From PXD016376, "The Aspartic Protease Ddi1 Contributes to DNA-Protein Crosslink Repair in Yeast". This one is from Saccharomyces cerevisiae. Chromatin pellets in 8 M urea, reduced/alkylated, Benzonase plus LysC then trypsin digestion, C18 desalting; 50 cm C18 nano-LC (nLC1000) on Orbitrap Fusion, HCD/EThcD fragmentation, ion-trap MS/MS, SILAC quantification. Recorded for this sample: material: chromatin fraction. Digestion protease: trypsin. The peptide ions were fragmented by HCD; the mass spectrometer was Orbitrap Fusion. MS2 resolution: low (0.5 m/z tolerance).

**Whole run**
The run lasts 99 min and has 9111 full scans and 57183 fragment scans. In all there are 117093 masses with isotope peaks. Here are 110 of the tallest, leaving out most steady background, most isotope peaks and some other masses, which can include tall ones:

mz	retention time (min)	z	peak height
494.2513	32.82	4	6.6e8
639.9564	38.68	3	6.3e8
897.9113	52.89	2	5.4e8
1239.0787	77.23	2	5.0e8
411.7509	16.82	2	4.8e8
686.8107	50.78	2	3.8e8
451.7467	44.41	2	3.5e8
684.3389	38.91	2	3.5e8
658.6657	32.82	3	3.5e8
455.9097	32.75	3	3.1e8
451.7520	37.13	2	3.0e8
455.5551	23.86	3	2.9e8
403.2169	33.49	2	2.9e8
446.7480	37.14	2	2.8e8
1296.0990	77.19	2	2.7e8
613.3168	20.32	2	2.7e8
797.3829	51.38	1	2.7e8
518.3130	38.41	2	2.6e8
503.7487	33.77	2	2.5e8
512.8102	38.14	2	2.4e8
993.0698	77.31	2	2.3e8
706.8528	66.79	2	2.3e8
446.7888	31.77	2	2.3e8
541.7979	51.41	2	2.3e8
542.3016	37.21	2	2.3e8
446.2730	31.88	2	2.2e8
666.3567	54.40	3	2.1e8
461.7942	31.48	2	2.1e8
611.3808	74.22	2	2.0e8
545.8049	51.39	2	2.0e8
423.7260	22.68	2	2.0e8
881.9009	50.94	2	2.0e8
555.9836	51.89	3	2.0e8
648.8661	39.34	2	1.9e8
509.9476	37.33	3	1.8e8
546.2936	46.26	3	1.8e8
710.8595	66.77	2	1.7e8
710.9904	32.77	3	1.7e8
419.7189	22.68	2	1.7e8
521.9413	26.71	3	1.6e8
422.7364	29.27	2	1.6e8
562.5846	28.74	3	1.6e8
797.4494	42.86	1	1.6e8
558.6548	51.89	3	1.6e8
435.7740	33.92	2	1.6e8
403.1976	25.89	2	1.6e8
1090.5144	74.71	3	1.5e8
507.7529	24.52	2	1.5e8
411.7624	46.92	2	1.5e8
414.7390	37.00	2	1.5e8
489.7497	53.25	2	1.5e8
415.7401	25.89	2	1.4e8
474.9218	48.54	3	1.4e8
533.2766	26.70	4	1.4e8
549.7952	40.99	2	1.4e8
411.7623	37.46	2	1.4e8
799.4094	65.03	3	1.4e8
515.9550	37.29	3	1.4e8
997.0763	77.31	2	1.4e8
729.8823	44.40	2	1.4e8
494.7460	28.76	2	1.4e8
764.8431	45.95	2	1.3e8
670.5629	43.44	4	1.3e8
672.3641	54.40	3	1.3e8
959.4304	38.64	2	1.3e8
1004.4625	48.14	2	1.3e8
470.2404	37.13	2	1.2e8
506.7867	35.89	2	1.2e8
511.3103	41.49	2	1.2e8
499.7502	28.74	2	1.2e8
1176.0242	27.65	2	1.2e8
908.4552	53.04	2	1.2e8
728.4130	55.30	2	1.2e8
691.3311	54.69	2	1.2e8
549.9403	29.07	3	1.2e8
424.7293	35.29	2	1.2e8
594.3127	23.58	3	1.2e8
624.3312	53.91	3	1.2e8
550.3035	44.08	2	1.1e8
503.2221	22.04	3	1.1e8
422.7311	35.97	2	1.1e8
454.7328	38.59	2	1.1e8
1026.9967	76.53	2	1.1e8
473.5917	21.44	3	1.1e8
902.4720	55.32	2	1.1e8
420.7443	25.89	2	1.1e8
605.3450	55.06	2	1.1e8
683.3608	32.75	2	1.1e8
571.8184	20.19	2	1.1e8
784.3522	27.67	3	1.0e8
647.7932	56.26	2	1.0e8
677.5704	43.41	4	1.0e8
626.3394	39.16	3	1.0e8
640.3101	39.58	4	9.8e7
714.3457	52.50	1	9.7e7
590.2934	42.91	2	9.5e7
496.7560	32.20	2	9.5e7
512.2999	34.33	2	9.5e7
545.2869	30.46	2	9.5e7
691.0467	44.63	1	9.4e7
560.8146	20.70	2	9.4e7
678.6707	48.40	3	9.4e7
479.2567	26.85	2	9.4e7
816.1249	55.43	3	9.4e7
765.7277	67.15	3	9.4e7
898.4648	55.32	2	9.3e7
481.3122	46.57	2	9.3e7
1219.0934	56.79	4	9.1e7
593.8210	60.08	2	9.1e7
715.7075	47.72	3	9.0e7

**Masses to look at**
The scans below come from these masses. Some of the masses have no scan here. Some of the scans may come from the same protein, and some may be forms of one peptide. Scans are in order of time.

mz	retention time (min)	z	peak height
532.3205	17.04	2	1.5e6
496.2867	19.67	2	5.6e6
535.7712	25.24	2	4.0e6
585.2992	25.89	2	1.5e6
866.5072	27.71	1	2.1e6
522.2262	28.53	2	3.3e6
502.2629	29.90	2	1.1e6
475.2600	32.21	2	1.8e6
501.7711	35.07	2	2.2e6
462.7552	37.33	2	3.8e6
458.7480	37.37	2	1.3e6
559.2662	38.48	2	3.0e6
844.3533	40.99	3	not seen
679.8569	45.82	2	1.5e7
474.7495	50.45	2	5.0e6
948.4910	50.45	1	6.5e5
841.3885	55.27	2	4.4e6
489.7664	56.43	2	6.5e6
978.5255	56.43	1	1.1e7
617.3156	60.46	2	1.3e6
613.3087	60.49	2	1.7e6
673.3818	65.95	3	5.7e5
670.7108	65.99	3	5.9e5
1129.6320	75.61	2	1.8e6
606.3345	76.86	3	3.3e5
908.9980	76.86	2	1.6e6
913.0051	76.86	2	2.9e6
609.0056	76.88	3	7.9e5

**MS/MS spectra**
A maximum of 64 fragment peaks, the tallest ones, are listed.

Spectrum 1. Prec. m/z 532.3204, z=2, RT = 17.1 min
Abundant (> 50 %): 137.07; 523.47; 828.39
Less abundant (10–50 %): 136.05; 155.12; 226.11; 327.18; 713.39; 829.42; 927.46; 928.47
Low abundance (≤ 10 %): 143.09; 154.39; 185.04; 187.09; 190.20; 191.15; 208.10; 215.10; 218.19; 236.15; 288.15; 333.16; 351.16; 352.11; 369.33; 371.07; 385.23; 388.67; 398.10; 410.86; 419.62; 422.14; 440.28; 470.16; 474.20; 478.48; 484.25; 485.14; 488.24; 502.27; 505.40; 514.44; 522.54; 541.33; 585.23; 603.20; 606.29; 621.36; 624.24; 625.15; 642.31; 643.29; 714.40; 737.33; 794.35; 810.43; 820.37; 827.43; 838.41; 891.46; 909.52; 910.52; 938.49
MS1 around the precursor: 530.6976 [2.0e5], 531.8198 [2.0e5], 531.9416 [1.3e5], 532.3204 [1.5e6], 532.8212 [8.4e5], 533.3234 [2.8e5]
Assigned peaks:
| m/z | ion |
|---|---|
| 137.07 | y1-H2O |
| 828.39 | y8 |
| 523.47 | precursor-H2O²⁺ |
| 927.46 | y9 |
| 829.42 | y8+i |
| 155.12 | y1 |
| 928.47 | y9+i |
| 327.18 | y3 |
| 713.39 | y7 |
| 226.11 | y2 |
| 218.19 | b2-H2O |
| 236.15 | b2 |
| 351.16 | b3 |
| 642.31 | y6 |
| 714.40 | y7+i |
| 624.24 | b6 |
| 541.33 | y5 |
| 440.28 | y4 |
| 820.37 | b8-H2O |
| 737.33 | b7 |
| 838.41 | b8 |
| 333.16 | b3-H2O |
| 643.29 | y6+i |
| 422.14 | b4 |
| 606.29 | b6-H2O |
| 352.11 | b3+i |
| 625.15 | b6+i |
| 891.46 | b9-H2O |
Best candidate: K[+8.0142]VDATTITAK[+8.0142] [0.99]
Source protein: External NADH-ubiquinone oxidoreductase 1, mitochondrial (NDE1, P40215)

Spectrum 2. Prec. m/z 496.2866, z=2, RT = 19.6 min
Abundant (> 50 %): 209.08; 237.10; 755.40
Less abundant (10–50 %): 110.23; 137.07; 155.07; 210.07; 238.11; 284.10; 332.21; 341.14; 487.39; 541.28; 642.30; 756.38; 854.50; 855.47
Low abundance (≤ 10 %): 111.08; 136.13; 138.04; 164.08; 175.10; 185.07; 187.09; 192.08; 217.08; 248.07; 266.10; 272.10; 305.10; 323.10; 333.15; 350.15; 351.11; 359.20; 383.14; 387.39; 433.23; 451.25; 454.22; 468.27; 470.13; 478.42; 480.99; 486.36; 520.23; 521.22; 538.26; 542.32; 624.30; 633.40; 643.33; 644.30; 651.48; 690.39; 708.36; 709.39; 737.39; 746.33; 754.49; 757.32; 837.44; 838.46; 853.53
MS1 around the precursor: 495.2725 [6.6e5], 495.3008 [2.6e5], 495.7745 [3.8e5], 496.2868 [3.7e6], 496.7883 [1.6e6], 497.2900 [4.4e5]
Assigned peaks:
| m/z | ion |
|---|---|
| 209.08 | a2 |
| 755.40 | y7 |
| 237.10 | b2 |
| 756.38 | y7+i |
| 854.50 | y8 |
| 137.07 | y1-H2O |
| 341.14 | y3 |
| 155.07 | y1 |
| 855.47 | y8+i |
| 642.30 | y6 |
| 332.21 | b3-H2O |
| 487.39 | precursor-H2O²⁺ |
| 284.10 | y2 |
| 541.28 | y5 |
| 454.22 | y4 |
| 266.10 | y2-H2O |
| 643.33 | y6+i |
| 350.15 | b3 |
| 708.36 | b7 |
| 538.26 | b5 |
| 520.23 | b5-H2O |
| 737.39 | y7-H2O |
| 633.40 | b6-H2O |
| 451.25 | b4 |
| 709.39 | b7+i |
| 433.23 | b4-H2O |
| 323.10 | y3-H2O |
| 542.32 | y5+i |
| 651.48 | b6 |
| 690.39 | b7-H2O |
| 624.30 | y6-H2O |
Best candidate: HVLTSIGEK[+8.0142] [0.99]
Source protein: Calmodulin (CMD1, P06787)

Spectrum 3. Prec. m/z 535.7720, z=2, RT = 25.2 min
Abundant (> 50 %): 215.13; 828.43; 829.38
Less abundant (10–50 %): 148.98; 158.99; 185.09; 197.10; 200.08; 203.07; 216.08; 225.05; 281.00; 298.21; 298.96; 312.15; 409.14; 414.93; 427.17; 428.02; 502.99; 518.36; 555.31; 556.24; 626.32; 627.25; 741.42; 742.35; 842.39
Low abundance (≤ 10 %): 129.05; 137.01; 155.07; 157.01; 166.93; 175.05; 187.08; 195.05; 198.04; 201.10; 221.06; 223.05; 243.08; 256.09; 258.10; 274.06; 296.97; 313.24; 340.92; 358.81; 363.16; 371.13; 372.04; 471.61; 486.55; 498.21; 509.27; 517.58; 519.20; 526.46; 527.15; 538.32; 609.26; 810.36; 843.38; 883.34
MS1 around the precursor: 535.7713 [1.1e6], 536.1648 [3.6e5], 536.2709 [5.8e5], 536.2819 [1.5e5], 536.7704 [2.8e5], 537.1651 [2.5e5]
Assigned peaks:
| m/z | ion |
|---|---|
| 828.43 | y7 |
| 215.13 | a2 |
| 829.38 | y7+i |
| 626.32 | y5 |
| 427.17 | y3 |
| 555.31 | y4 |
| 414.93 | y7²⁺ |
| 741.42 | y6 |
| 298.21 | y2 |
| 185.09 | y1 |
| 225.05 | b2-H2O |
| 312.15 | b3-H2O |
| 428.02 | y3+i |
| 742.35 | y6+i |
| 556.24 | y4+i |
| 243.08 | b2 |
| 498.21 | b5-H2O |
| 810.36 | y7-H2O |
| 538.32 | y4-NH3 |
| 609.26 | y5-NH3 |
Best candidate: EISDAQEIR[+10.0083] [0.99]
Source protein: External NADH-ubiquinone oxidoreductase 1, mitochondrial (NDE1, P40215)

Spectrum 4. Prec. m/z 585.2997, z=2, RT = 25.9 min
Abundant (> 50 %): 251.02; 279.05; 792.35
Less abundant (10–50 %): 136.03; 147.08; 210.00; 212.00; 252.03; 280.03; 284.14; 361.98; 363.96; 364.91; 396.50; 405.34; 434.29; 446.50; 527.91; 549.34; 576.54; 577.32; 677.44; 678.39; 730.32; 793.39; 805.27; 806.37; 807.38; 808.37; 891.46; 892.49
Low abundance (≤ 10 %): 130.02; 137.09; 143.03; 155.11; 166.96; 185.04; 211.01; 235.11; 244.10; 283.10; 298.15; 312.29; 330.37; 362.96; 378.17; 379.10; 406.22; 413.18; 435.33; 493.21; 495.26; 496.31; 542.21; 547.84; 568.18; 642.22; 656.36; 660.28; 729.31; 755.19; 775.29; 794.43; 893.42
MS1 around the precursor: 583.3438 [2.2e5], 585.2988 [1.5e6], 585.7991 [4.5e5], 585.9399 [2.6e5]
Assigned peaks:
| m/z | ion |
|---|---|
| 251.02 | a2 |
| 792.35 | y6 |
| 279.05 | b2 |
| 446.50 | y7²⁺ |
| 576.54 | precursor-H2O²⁺ |
| 891.46 | y7 |
| 793.39 | y6+i |
| 434.29 | y3 |
| 677.44 | y5 |
| 136.03 | Y immonium |
| 527.91 | y8²⁺ |
| 678.39 | y5+i |
| 549.34 | y4 |
| 155.11 | y1 |
| 775.29 | y6-NH3 |
| 493.21 | b4 |
| 435.33 | y3+i |
| 378.17 | b3 |
Best candidate: DYVDQDLR[+10.0083]K[+8.0142] [0.99]
Source protein: External NADH-ubiquinone oxidoreductase 1, mitochondrial (NDE1, P40215)

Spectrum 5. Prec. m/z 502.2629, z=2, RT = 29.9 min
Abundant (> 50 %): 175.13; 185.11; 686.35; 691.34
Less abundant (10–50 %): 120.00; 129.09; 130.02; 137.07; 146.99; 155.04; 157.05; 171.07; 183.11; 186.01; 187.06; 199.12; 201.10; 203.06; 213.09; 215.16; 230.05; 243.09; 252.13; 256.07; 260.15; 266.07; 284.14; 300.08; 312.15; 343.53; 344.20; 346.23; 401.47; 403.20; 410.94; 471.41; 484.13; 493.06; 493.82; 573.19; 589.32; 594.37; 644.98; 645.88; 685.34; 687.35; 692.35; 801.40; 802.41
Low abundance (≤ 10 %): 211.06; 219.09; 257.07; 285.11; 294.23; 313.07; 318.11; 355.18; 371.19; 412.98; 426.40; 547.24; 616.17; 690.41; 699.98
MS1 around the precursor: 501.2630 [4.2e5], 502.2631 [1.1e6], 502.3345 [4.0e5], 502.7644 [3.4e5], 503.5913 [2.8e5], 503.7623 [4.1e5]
Assigned peaks:
| m/z | ion |
|---|---|
| 686.35 | y6 |
| 185.11 | b2-H2O |
| 175.13 | a2 |
| 801.40 | y7 |
| 687.35 | y6+i |
| 203.06 | b2 |
| 137.07 | y1-H2O |
| 256.07 | y2 |
| 403.20 | y3 |
| 300.08 | b3-H2O |
| 155.04 | y1 |
| 120.00 | F immonium |
| 802.41 | y7+i |
| 484.13 | b5-H2O |
| 589.32 | y5 |
| 318.11 | b3 |
Best candidate: TTDPSVFTK[+8.0142] [0.99]
Source protein: Putative guanine nucleotide-exchange factor SED4 (SED4, P25365)

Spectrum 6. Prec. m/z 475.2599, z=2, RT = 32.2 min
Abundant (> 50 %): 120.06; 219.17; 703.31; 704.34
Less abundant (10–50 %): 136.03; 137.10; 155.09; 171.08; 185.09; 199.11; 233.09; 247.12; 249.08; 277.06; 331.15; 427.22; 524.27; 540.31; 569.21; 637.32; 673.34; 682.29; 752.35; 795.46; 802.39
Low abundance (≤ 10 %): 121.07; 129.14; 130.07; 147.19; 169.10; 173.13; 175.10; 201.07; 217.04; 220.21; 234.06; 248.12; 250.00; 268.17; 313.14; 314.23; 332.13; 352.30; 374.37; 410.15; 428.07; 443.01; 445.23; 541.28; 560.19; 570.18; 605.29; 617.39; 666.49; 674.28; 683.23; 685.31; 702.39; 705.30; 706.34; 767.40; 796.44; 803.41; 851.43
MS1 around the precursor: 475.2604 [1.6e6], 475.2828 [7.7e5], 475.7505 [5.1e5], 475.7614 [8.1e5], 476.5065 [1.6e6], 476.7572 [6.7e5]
Assigned peaks:
| m/z | ion |
|---|---|
| 703.31 | y5 |
| 219.17 | a2 |
| 704.34 | y5+i |
| 540.31 | y4 |
| 427.22 | y3 |
| 136.03 | Y immonium |
| 247.12 | b2 |
| 802.39 | y6 |
| 637.32 | b5 |
| 185.09 | y1 |
| 541.28 | y4+i |
| 428.07 | y3+i |
| 352.30 | y5²⁺ |
| 313.14 | y2 |
| 803.41 | y6+i |
| 685.31 | y5-H2O |
Best candidate: FVYINQR[+10.0083] [0.99]
Source protein: Putative guanine nucleotide-exchange factor SED4 (SED4, P25365)

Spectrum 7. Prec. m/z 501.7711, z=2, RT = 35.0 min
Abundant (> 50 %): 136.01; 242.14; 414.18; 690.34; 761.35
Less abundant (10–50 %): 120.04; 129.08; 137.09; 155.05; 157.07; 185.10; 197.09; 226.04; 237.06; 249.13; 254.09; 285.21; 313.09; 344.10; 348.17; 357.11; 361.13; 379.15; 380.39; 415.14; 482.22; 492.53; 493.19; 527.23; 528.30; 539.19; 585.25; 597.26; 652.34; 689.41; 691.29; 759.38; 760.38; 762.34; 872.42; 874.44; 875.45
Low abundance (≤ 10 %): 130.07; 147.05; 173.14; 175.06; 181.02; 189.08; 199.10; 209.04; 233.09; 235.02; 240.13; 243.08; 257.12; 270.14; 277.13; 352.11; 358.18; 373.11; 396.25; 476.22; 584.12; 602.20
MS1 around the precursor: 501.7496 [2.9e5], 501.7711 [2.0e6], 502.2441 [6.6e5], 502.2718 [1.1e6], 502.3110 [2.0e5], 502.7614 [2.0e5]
Assigned peaks:
| m/z | ion |
|---|---|
| 690.34 | y6 |
| 761.35 | y7 |
| 242.14 | b3 |
| 414.18 | y4 |
| 136.01 | Y immonium |
| 527.23 | y5 |
| 762.34 | y7+i |
| 691.29 | y6+i |
| 155.05 | y1 |
| 129.08 | b2 |
| 874.44 | y8 |
| 313.09 | b4 |
| 357.11 | y3 |
| 528.30 | y5+i |
| 415.14 | y4+i |
| 875.45 | y8+i |
| 285.21 | a4 |
| 270.14 | y2 |
| 476.22 | b5 |
Best candidate: GALAYIGSDK[+8.0142] [0.99]
Source protein: External NADH-ubiquinone oxidoreductase 1, mitochondrial (NDE1, P40215)

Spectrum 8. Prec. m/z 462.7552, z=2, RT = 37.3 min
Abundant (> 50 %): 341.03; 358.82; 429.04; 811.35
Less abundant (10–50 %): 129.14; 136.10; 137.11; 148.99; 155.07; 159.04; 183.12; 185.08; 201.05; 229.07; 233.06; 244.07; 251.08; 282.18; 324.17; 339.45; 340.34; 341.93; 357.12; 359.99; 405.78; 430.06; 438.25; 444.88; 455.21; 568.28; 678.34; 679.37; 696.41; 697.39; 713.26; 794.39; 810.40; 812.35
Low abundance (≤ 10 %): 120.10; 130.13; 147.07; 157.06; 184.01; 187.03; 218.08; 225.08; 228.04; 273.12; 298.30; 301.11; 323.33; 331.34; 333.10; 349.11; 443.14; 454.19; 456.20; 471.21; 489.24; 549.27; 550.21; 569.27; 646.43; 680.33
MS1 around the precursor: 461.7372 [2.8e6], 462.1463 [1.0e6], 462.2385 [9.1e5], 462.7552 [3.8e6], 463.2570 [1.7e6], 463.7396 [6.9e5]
Assigned peaks:
| m/z | ion |
|---|---|
| 341.03 | y2 |
| 811.35 | y6 |
| 812.35 | y6+i |
| 455.21 | y3 |
| 568.28 | y4 |
| 696.41 | y5 |
| 201.05 | a2 |
| 229.07 | b2 |
| 159.04 | W immonium |
| 155.07 | y1 |
| 357.12 | b3 |
| 794.39 | y6-NH3 |
| 324.17 | y2-NH3 |
| 697.39 | y5+i |
| 569.27 | y4+i |
| 349.11 | y5²⁺ |
| 456.20 | y3+i |
Best candidate: IDQLNWK[+8.0142] [0.99]
Source protein: External NADH-ubiquinone oxidoreductase 1, mitochondrial (NDE1, P40215)

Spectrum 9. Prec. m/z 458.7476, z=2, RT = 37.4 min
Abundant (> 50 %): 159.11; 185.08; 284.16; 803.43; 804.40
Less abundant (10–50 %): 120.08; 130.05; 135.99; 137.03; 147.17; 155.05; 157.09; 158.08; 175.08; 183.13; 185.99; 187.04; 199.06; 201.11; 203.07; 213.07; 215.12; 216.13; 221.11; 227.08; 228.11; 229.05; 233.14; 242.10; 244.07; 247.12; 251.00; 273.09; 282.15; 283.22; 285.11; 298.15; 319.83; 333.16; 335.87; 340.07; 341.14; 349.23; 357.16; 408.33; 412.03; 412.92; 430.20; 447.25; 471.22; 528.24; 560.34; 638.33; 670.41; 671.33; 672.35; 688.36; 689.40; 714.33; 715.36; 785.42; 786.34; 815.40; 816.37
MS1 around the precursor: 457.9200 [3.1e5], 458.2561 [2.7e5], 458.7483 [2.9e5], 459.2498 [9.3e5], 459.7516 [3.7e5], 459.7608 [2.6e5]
Compared with scan 8, the neutral mass is about 8.02 Da lighter. The peaks in common include scan 8's b2 and b3. Shifted by that mass: that scan's y1 to 147.17, y2 to 333.16, y3 to 447.25, y4 to 560.34, y5 to 688.36.
Assigned peaks:
| m/z | ion |
|---|---|
| 803.43 | y6 |
| 804.40 | y6+i |
| 159.11 | W immonium |
| 201.11 | a2 |
| 229.05 | b2 |
| 333.16 | y2 |
| 560.34 | y4 |
| 688.36 | y5 |
| 447.25 | y3 |
| 357.16 | b3 |
| 130.05 | y1-NH3 |
| 430.20 | y3-NH3 |
| 689.40 | y5+i |
| 147.17 | y1 |
| 340.07 | b3-NH3 |
Best candidate: IDQLNWK [0.99]
Source protein: External NADH-ubiquinone oxidoreductase 1, mitochondrial (NDE1, P40215)

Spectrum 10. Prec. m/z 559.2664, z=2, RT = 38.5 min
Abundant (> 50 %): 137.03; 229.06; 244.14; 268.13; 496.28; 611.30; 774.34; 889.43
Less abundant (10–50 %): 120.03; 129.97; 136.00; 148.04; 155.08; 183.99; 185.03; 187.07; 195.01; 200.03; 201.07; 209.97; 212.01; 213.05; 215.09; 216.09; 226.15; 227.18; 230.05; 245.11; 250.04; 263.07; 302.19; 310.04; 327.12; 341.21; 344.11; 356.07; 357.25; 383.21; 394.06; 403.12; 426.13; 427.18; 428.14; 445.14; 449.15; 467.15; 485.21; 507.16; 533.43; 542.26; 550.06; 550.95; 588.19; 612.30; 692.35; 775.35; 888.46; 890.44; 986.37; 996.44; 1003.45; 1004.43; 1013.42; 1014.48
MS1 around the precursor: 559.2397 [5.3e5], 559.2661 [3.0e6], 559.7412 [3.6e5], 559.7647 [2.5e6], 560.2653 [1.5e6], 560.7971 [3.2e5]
Assigned peaks:
| m/z | ion |
|---|---|
| 268.13 | y2 |
| 611.30 | y5 |
| 889.43 | y7 |
| 137.03 | y1-H2O |
| 774.34 | y6 |
| 496.28 | y4 |
| 229.06 | b2 |
| 155.08 | y1 |
| 212.01 | b2-NH3 |
| 136.00 | Y immonium |
| 344.11 | b3 |
| 383.21 | y3 |
| 201.07 | a2 |
| 890.44 | y7+i |
| 775.35 | y6+i |
| 327.12 | b3-NH3 |
| 507.16 | b4 |
| 612.30 | y5+i |
| 1003.45 | y8 |
| 445.14 | y7²⁺ |
| 986.37 | y8-NH3 |
Best candidate: NNDYDLDLK[+8.0142] [0.99]
Source protein: External NADH-ubiquinone oxidoreductase 1, mitochondrial (NDE1, P40215)

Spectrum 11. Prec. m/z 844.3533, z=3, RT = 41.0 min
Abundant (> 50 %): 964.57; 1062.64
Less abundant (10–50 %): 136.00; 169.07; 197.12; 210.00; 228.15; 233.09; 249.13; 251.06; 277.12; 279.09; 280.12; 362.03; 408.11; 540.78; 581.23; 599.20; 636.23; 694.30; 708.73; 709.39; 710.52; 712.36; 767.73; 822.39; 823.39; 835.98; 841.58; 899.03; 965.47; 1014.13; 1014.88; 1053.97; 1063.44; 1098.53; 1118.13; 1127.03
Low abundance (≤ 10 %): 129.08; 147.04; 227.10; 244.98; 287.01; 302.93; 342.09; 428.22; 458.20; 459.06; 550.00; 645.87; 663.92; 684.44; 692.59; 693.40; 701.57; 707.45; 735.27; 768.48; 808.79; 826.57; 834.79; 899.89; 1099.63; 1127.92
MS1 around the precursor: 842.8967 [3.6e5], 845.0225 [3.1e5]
Assigned peaks:
| m/z | ion |
|---|---|
| 1062.64 | y18²⁺ |
| 964.57 | y16²⁺ |
| 899.03 | y15²⁺ |
| 279.09 | b2 |
| 136.00 | Y immonium |
| 841.58 | y14²⁺ |
| 1014.13 | y17²⁺ |
| 708.73 | y18³⁺ |
| 251.06 | a2 |
| 408.11 | b3 |
| 1127.03 | y19²⁺ |
| 767.73 | y13²⁺ |
| 1118.13 | y19-H2O²⁺ |
| 735.27 | b6 |
| 707.45 | y6 |
| 147.04 | y1 |
| 645.87 | y11²⁺ |
| 129.08 | y1-H2O |
Best candidate: YDEPVMDFDESRPNENC[+57.0215]TNAK [0.99]
Source protein: Protein STE12 (STE12, P13574)

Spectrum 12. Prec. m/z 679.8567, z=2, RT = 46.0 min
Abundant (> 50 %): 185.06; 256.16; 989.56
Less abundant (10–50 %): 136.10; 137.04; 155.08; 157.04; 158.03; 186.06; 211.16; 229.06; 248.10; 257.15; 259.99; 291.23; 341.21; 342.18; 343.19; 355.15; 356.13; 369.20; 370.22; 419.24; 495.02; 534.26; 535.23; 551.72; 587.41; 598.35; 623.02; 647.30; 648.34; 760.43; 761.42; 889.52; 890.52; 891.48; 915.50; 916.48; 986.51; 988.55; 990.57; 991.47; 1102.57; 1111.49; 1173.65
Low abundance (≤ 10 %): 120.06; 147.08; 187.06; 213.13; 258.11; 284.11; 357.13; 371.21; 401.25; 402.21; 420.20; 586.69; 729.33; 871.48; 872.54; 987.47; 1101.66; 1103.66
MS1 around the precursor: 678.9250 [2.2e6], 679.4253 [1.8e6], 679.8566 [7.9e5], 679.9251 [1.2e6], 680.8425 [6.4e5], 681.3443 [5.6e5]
Assigned peaks: no assignments
Best candidate: no reliable match

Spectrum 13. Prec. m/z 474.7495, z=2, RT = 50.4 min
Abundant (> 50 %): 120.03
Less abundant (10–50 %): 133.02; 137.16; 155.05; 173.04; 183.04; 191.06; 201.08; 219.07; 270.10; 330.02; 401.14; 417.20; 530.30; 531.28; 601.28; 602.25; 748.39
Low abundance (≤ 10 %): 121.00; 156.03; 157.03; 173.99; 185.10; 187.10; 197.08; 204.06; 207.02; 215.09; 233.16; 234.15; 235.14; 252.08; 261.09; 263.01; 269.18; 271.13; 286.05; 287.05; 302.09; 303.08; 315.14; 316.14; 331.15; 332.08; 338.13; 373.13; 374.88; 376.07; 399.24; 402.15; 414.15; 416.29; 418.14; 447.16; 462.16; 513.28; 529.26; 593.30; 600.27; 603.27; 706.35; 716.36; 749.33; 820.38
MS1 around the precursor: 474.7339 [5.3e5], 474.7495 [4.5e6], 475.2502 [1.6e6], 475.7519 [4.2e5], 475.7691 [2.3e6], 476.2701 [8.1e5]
Assigned peaks:
| m/z | ion |
|---|---|
| 120.03 | F immonium |
| 417.20 | y3 |
| 601.28 | y5 |
| 530.30 | y4 |
| 155.05 | y1 |
| 270.10 | y2 |
| 173.04 | a2 |
| 748.39 | y6 |
| 401.14 | b4-H2O |
| 602.25 | y5+i |
| 183.04 | b2-H2O |
| 137.16 | y1-H2O |
| 531.28 | y4+i |
| 201.08 | b2 |
| 749.33 | y6+i |
| 418.14 | y3+i |
| 402.15 | b4-H2O+i |
| 252.08 | y2-H2O |
| 399.24 | y3-H2O |
| 513.28 | y4-NH3 |
Best candidate: EAFALFDK[+8.0142] [0.99]
Source protein: Calmodulin (CMD1, P06787)

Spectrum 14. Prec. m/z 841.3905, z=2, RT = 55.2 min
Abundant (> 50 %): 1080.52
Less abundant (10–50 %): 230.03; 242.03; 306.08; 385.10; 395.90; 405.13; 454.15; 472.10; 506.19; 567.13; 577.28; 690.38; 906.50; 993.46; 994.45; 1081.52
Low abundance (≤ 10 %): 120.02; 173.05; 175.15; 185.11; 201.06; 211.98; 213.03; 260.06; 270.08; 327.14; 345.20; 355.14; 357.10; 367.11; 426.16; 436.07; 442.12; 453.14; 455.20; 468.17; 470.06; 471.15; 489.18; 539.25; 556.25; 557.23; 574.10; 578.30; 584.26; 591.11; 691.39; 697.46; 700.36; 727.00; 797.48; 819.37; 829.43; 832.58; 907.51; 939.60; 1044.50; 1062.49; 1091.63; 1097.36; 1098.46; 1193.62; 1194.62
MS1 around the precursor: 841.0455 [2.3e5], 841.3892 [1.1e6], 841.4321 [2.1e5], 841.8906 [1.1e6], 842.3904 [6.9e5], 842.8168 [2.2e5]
Assigned peaks:
| m/z | ion |
|---|---|
| 1080.52 | y10 |
| 993.46 | y9 |
| 1081.52 | y10+i |
| 506.19 | y4 |
| 577.28 | y5 |
| 994.45 | y9+i |
| 906.50 | y8 |
| 690.38 | y6 |
| 230.03 | b2 |
| 472.10 | b5-NH3 |
| 385.10 | b4-NH3 |
| 405.13 | y3 |
| 306.08 | y2 |
| 1193.62 | y11 |
| 819.37 | y7 |
| 175.15 | y1 |
| 907.51 | y8+i |
| 832.58 | precursor-H2O²⁺ |
| 213.03 | b2-NH3 |
| 584.26 | b6-H2O |
| 578.30 | y5+i |
| 1062.49 | y10-H2O |
| 211.98 | b2-H2O |
| 327.14 | b3-H2O |
| 1194.62 | y11+i |
| 345.20 | b3 |
| 727.00 | y14²⁺ |
| 691.39 | y6+i |
Best candidate: DNN[+0.9840]GSISSSELATVMR [0.98]
Source protein: Calmodulin (CMD1, P06787)

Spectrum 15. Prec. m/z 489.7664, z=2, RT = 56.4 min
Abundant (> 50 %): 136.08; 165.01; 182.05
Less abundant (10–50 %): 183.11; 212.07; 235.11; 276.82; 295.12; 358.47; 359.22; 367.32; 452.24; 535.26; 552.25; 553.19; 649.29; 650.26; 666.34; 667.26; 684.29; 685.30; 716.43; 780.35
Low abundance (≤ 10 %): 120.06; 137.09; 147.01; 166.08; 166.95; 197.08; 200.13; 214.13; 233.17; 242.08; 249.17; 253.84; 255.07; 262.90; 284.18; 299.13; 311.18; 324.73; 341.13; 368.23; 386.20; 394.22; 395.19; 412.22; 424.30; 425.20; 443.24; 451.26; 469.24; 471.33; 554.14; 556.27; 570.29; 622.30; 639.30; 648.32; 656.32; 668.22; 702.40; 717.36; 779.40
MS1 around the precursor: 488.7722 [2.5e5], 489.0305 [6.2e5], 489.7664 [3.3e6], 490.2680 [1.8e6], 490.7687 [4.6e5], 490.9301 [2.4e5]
Assigned peaks:
| m/z | ion |
|---|---|
| 666.34 | y5 |
| 649.29 | y5-NH3 |
| 276.82 | y4²⁺ |
| 552.25 | y4 |
| 295.12 | b3-H2O |
| 535.26 | y4-NH3 |
| 214.13 | a2 |
| 556.27 | b5 |
| 242.08 | b2 |
| 147.01 | y1 |
| 648.32 | y5-H2O |
| 120.06 | F immonium |
Best candidate: IKANEFEK [0.90]
Source protein: Glutamyl-tRNA(Gln) amidotransferase subunit B, mitochondrial (PET112, P33893)

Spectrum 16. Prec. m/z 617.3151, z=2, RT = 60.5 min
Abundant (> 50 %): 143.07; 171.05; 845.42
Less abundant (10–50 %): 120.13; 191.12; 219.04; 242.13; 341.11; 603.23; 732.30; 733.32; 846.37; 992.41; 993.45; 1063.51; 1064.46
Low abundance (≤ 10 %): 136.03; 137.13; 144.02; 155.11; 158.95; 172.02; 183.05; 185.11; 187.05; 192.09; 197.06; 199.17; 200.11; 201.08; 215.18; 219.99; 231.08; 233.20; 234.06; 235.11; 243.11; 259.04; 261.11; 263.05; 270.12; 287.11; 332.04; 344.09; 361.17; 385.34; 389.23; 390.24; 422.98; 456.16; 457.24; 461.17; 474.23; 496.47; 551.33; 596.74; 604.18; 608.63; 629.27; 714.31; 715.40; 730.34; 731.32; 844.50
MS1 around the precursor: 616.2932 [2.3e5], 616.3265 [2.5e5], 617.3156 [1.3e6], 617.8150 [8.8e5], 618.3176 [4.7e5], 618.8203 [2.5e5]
Assigned peaks:
| m/z | ion |
|---|---|
| 143.07 | a2 |
| 171.05 | b2 |
| 845.42 | y7 |
| 242.13 | b3 |
| 732.30 | y6 |
| 1063.51 | y9 |
| 992.41 | y8 |
| 1064.46 | y9+i |
| 846.37 | y7+i |
| 603.23 | y5 |
| 120.13 | F immonium |
| 993.45 | y8+i |
| 733.32 | y6+i |
| 341.11 | y3 |
| 456.16 | y4 |
| 361.17 | a4 |
| 389.23 | b4 |
| 604.18 | y5+i |
| 270.12 | y2 |
| 714.31 | y6-H2O |
| 155.11 | y1 |
| 715.40 | y6-H2O+i |
| 474.23 | a5 |
Best candidate: GIAFLEFDADK[+8.0142] [0.99]
Source protein: Nucleolar protein 6 (NOP6, Q07623)

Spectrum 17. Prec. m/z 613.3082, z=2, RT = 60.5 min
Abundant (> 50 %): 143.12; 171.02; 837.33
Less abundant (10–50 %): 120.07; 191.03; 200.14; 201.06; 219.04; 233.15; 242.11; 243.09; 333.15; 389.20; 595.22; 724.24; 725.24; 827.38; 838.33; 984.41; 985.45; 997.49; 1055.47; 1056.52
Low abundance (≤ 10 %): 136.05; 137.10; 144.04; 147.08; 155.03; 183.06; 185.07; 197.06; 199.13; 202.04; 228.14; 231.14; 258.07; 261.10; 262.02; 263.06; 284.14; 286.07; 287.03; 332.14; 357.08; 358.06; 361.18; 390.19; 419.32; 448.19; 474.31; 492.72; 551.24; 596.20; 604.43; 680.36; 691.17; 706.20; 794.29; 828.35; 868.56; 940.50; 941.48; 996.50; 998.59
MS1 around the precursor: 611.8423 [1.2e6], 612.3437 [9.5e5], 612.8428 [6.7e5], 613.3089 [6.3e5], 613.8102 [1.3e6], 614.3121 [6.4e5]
Relative to scan 16, the neutral mass is about 8.01 Da lighter. The peaks in common include scan 16's b2, b3 and b4. Moved by the same mass: that scan's y1 to 147.08, y3 to 333.15, y4 to 448.19, y5 to 595.22, y6 to 724.24.
Assigned peaks:
| m/z | ion |
|---|---|
| 143.12 | a2 |
| 837.33 | y7 |
| 171.02 | b2 |
| 1055.47 | y9 |
| 724.24 | y6 |
| 242.11 | b3 |
| 984.41 | y8 |
| 120.07 | F immonium |
| 595.22 | y5 |
| 838.33 | y7+i |
| 1056.52 | y9+i |
| 985.45 | y8+i |
| 725.24 | y6+i |
| 333.15 | y3 |
| 389.20 | b4 |
| 448.19 | y4 |
| 361.18 | a4 |
| 706.20 | y6-H2O |
| 474.31 | a5 |
| 147.08 | y1 |
| 596.20 | y5+i |
| 492.72 | y8²⁺ |
| 419.32 | y7²⁺ |
| 604.43 | precursor-H2O²⁺ |
Best candidate: GIAFLEFDADK [0.99]
Source protein: Nucleolar protein 6 (NOP6, Q07623)

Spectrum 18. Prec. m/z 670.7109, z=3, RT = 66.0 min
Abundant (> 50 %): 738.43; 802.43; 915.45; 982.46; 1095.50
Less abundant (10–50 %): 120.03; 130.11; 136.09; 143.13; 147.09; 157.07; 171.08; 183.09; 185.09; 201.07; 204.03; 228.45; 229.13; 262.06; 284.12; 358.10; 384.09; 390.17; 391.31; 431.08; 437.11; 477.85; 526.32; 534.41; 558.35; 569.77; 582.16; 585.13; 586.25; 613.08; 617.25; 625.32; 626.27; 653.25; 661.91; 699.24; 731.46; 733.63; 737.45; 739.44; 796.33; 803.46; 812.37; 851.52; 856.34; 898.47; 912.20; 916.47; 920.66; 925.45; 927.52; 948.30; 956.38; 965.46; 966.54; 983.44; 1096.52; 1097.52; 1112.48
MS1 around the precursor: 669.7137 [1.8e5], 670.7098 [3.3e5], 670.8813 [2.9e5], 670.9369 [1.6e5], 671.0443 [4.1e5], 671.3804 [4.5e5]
Assigned peaks:
| m/z | ion |
|---|---|
| 802.43 | y8 |
| 1095.50 | b9 |
| 982.46 | b8 |
| 915.45 | y9 |
| 143.13 | a2 |
| 120.03 | F immonium |
| 731.46 | y7 |
| 171.08 | b2 |
| 920.66 | y16²⁺ |
| 983.44 | b8+i |
| 204.03 | y2 |
| 1096.52 | b9+i |
| 803.46 | y8+i |
| 916.47 | y9+i |
| 617.25 | y6 |
| 390.17 | y4 |
| 284.12 | b3 |
| 796.33 | b7 |
| 956.38 | y17²⁺ |
| 147.09 | y1 |
| 898.47 | y9-NH3 |
| 526.32 | b5-H2O |
Best candidate: VALLFHDWIIANNLSVGK [0.99]
Source protein: Pyridoxamine 5'-phosphate oxidase homolog (YPR172W, Q06608)

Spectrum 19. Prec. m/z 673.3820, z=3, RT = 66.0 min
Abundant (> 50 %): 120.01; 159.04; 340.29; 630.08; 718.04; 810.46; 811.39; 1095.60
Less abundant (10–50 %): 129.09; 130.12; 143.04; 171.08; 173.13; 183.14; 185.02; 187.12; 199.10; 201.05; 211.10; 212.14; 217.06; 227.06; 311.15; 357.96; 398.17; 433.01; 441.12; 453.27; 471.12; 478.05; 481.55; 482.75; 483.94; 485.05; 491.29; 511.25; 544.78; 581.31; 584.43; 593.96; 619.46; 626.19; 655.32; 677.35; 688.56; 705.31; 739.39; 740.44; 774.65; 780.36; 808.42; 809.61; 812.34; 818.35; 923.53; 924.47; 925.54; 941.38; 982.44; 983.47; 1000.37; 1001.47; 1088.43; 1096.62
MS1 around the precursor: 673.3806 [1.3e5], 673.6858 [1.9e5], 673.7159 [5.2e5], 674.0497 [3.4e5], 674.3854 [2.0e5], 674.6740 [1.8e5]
Against scan 18, the neutral mass is about 8.01 Da heavier. The peaks in common include that scan's b2, b8 and b9. Shifted by that mass: that scan's y2 to 212.14, y4 to 398.17, y7 to 739.39, y8 to 810.46, y9 to 923.53.
Assigned peaks:
| m/z | ion |
|---|---|
| 159.04 | W immonium |
| 810.46 | y8 |
| 1095.60 | b9 |
| 120.01 | F immonium |
| 739.39 | y7 |
| 924.47 | y16²⁺ |
| 982.44 | b8 |
| 923.53 | y9 |
| 171.08 | b2 |
| 398.17 | y4 |
| 511.25 | y5 |
| 983.47 | b8+i |
| 212.14 | y2 |
| 143.04 | a2 or b3²⁺ |
| 311.15 | y3 |
| 453.27 | y9-H2O²⁺ |
| 740.44 | y7+i |
| 1096.62 | b9+i |
| 688.56 | b12-H2O²⁺ |
Best candidate: VALLFHDWIIANNLSVGK[+8.0142] [0.99]
Source protein: Pyridoxamine 5'-phosphate oxidase homolog (YPR172W, Q06608)

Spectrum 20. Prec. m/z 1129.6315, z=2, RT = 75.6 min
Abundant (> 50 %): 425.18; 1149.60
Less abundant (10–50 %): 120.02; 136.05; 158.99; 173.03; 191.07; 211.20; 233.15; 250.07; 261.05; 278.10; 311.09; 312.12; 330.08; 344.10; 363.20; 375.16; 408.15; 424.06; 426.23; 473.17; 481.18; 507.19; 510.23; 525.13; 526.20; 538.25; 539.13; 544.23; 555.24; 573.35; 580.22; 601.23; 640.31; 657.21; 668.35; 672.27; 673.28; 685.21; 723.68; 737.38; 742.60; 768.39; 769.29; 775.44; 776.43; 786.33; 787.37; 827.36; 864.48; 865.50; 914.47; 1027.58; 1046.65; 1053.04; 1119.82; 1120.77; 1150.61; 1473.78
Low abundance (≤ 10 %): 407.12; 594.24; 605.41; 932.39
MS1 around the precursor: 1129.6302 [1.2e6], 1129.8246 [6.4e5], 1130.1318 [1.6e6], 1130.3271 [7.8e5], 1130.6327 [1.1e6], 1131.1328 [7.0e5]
Assigned peaks:
| m/z | ion |
|---|---|
| 425.18 | b3 |
| 1149.60 | y11 |
| 261.05 | b2-NH3 |
| 1150.61 | y11+i |
| 278.10 | b2 |
| 120.02 | F immonium |
| 136.05 | Y immonium |
| 538.25 | b4 |
| 668.35 | y6 |
| 864.48 | y8 |
| 426.23 | b3+i |
| 250.07 | a2 |
| 786.33 | b6 |
| 769.29 | b6-NH3 |
| 685.21 | b5 |
| 408.15 | b3-NH3 |
| 865.50 | y8+i |
| 510.23 | y4 or a4 |
| 1473.78 | b13-H2O |
| 657.21 | a5 |
| 768.39 | b6-H2O |
| 539.13 | b4+i |
| 407.12 | b3-H2O |
Best candidate: NYFLFTPLLPSTPVGTIELK[+8.0142] [0.99]
Source protein: External NADH-ubiquinone oxidoreductase 1, mitochondrial (NDE1, P40215)

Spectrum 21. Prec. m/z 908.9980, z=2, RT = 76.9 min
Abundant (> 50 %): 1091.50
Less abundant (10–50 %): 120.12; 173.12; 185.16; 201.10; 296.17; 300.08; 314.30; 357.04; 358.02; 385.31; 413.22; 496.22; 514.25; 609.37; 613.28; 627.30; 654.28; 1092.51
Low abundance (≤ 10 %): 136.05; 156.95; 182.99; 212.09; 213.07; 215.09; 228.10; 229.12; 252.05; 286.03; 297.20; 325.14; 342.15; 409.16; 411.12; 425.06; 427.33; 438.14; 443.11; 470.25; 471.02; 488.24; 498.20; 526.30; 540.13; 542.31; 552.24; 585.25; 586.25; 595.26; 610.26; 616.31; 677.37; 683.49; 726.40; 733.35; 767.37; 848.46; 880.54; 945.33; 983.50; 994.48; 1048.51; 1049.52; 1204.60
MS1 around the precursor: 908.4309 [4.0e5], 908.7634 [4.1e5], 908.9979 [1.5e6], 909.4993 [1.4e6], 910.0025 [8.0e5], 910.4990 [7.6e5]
Assigned peaks:
| m/z | ion |
|---|---|
| 1091.50 | y9 |
| 296.17 | b3-H2O |
| 1092.51 | y9+i |
| 413.22 | b4 |
| 314.30 | b3 |
| 613.28 | b6 |
| 514.25 | a5 |
| 201.10 | b2 |
| 120.12 | F immonium |
| 173.12 | a2 |
| 654.28 | y5 |
| 385.31 | a4 |
| 767.37 | y6 |
| 726.40 | b7 |
| 595.26 | b6-H2O |
| 1204.60 | y10 |
| 409.16 | y3 |
| 585.25 | a6 |
| 540.13 | y4 |
| 542.31 | b5 |
| 994.48 | y8 |
| 880.54 | y7 |
Best candidate: VTLVEALPNILNMFDK [0.99]
Source protein: External NADH-ubiquinone oxidoreductase 1, mitochondrial (NDE1, P40215)

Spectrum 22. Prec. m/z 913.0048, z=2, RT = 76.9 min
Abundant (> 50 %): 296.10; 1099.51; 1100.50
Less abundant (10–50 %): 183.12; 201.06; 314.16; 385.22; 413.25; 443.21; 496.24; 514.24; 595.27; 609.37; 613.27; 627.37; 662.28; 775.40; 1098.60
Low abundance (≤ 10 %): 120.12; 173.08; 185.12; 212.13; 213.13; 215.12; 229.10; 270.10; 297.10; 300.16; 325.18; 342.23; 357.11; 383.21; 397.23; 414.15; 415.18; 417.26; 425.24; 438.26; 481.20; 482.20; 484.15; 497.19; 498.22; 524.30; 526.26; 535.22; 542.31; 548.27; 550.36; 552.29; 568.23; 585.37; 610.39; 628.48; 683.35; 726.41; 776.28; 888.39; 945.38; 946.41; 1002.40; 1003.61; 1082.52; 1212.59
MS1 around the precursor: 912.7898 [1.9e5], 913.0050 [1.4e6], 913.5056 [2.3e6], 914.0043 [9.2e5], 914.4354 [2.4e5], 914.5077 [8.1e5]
Compared with scan 21, this peptide measures about 8.01 Da heavier. Recurring here: that scan's b2, b3, b4, b5, b6 and b7. Shifted by that mass: scan 21's y3 to 417.26, y4 to 548.27, y5 to 662.28, y6 to 775.40, y7 to 888.39.
Assigned peaks:
| m/z | ion |
|---|---|
| 1099.51 | y9 |
| 1100.50 | y9+i |
| 296.10 | b3-H2O |
| 314.16 | b3 |
| 413.25 | b4 |
| 514.24 | a5 |
| 613.27 | b6 |
| 662.28 | y5 |
| 385.22 | a4 |
| 201.06 | b2 |
| 183.12 | b2-H2O |
| 775.40 | y6 |
| 595.27 | b6-H2O |
| 120.12 | F immonium |
| 548.27 | y4 |
| 550.36 | y9²⁺ |
| 173.08 | a2 |
| 414.15 | b4+i |
| 1082.52 | y9-NH3 |
| 542.31 | b5 |
| 417.26 | y3 |
| 1212.59 | y10 |
| 726.41 | b7 |
| 270.10 | y2 |
| 888.39 | y7 |
| 1002.40 | y8 |
| 585.37 | a6 |
| 776.28 | y6+i |
| 524.30 | b5-H2O |
Best candidate: VTLVEALPNILNMFDK[+8.0142] [0.99]
Source protein: External NADH-ubiquinone oxidoreductase 1, mitochondrial (NDE1, P40215)

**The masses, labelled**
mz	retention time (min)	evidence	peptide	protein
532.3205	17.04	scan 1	K[+8.0142]VDATTITAK[+8.0142]	NDE1
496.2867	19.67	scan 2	HVLTSIGEK[+8.0142]	CMD1
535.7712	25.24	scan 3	EISDAQEIR[+10.0083]	NDE1
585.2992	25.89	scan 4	DYVDQDLR[+10.0083]K[+8.0142]	NDE1
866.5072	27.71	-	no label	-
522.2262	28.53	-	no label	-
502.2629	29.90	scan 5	TTDPSVFTK[+8.0142]	SED4
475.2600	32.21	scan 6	FVYINQR[+10.0083]	SED4
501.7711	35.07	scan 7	GALAYIGSDK[+8.0142]	NDE1
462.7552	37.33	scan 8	IDQLNWK[+8.0142]	NDE1
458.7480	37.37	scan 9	IDQLNWK	NDE1
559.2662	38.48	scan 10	NNDYDLDLK[+8.0142]	NDE1
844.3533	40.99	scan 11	YDEPVMDFDESRPNENC[+57.0215]TNAK	STE12
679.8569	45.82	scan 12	no label	-
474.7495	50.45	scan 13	EAFALFDK[+8.0142]	CMD1
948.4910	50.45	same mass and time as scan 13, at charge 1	EAFALFDK[+8.0142]	CMD1
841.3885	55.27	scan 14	DNN[+0.9840]GSISSSELATVMR	CMD1
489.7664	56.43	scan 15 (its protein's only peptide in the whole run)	IKANEFEK	PET112 (rests on one peptide)
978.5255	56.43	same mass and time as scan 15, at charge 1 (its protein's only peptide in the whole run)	IKANEFEK	PET112 (rests on one peptide)
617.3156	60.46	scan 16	GIAFLEFDADK[+8.0142]	NOP6
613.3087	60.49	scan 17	GIAFLEFDADK	NOP6
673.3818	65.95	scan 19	VALLFHDWIIANNLSVGK[+8.0142]	YPR172W
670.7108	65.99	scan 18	VALLFHDWIIANNLSVGK	YPR172W
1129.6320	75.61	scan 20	NYFLFTPLLPSTPVGTIELK[+8.0142]	NDE1
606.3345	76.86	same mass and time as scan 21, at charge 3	VTLVEALPNILNMFDK	NDE1
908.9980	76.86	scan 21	VTLVEALPNILNMFDK	NDE1
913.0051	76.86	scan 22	VTLVEALPNILNMFDK[+8.0142]	NDE1
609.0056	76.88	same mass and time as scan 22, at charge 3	VTLVEALPNILNMFDK[+8.0142]	NDE1

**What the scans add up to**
- Scans 1, 3, 4, 7, 8, 9, 10, 20, 21 and 22: 8 peptides of External NADH-ubiquinone oxidoreductase 1, mitochondrial (NDE1, P40215). These scans cover residues 145-164, 206-214, 243-251, 295-303, 314-329, 354-363, 456-462 and 495-504 of its 560 residues.
- Scans 2, 13 and 14: 3 peptides of Calmodulin (CMD1, P06787). These scans cover residues 15-38 and 108-116 of its 147 residues.
- Scans 5 and 6: 2 peptides of Putative guanine nucleotide-exchange factor SED4 (SED4, P25365). These scans cover residues 121-136 of its 1065 residues.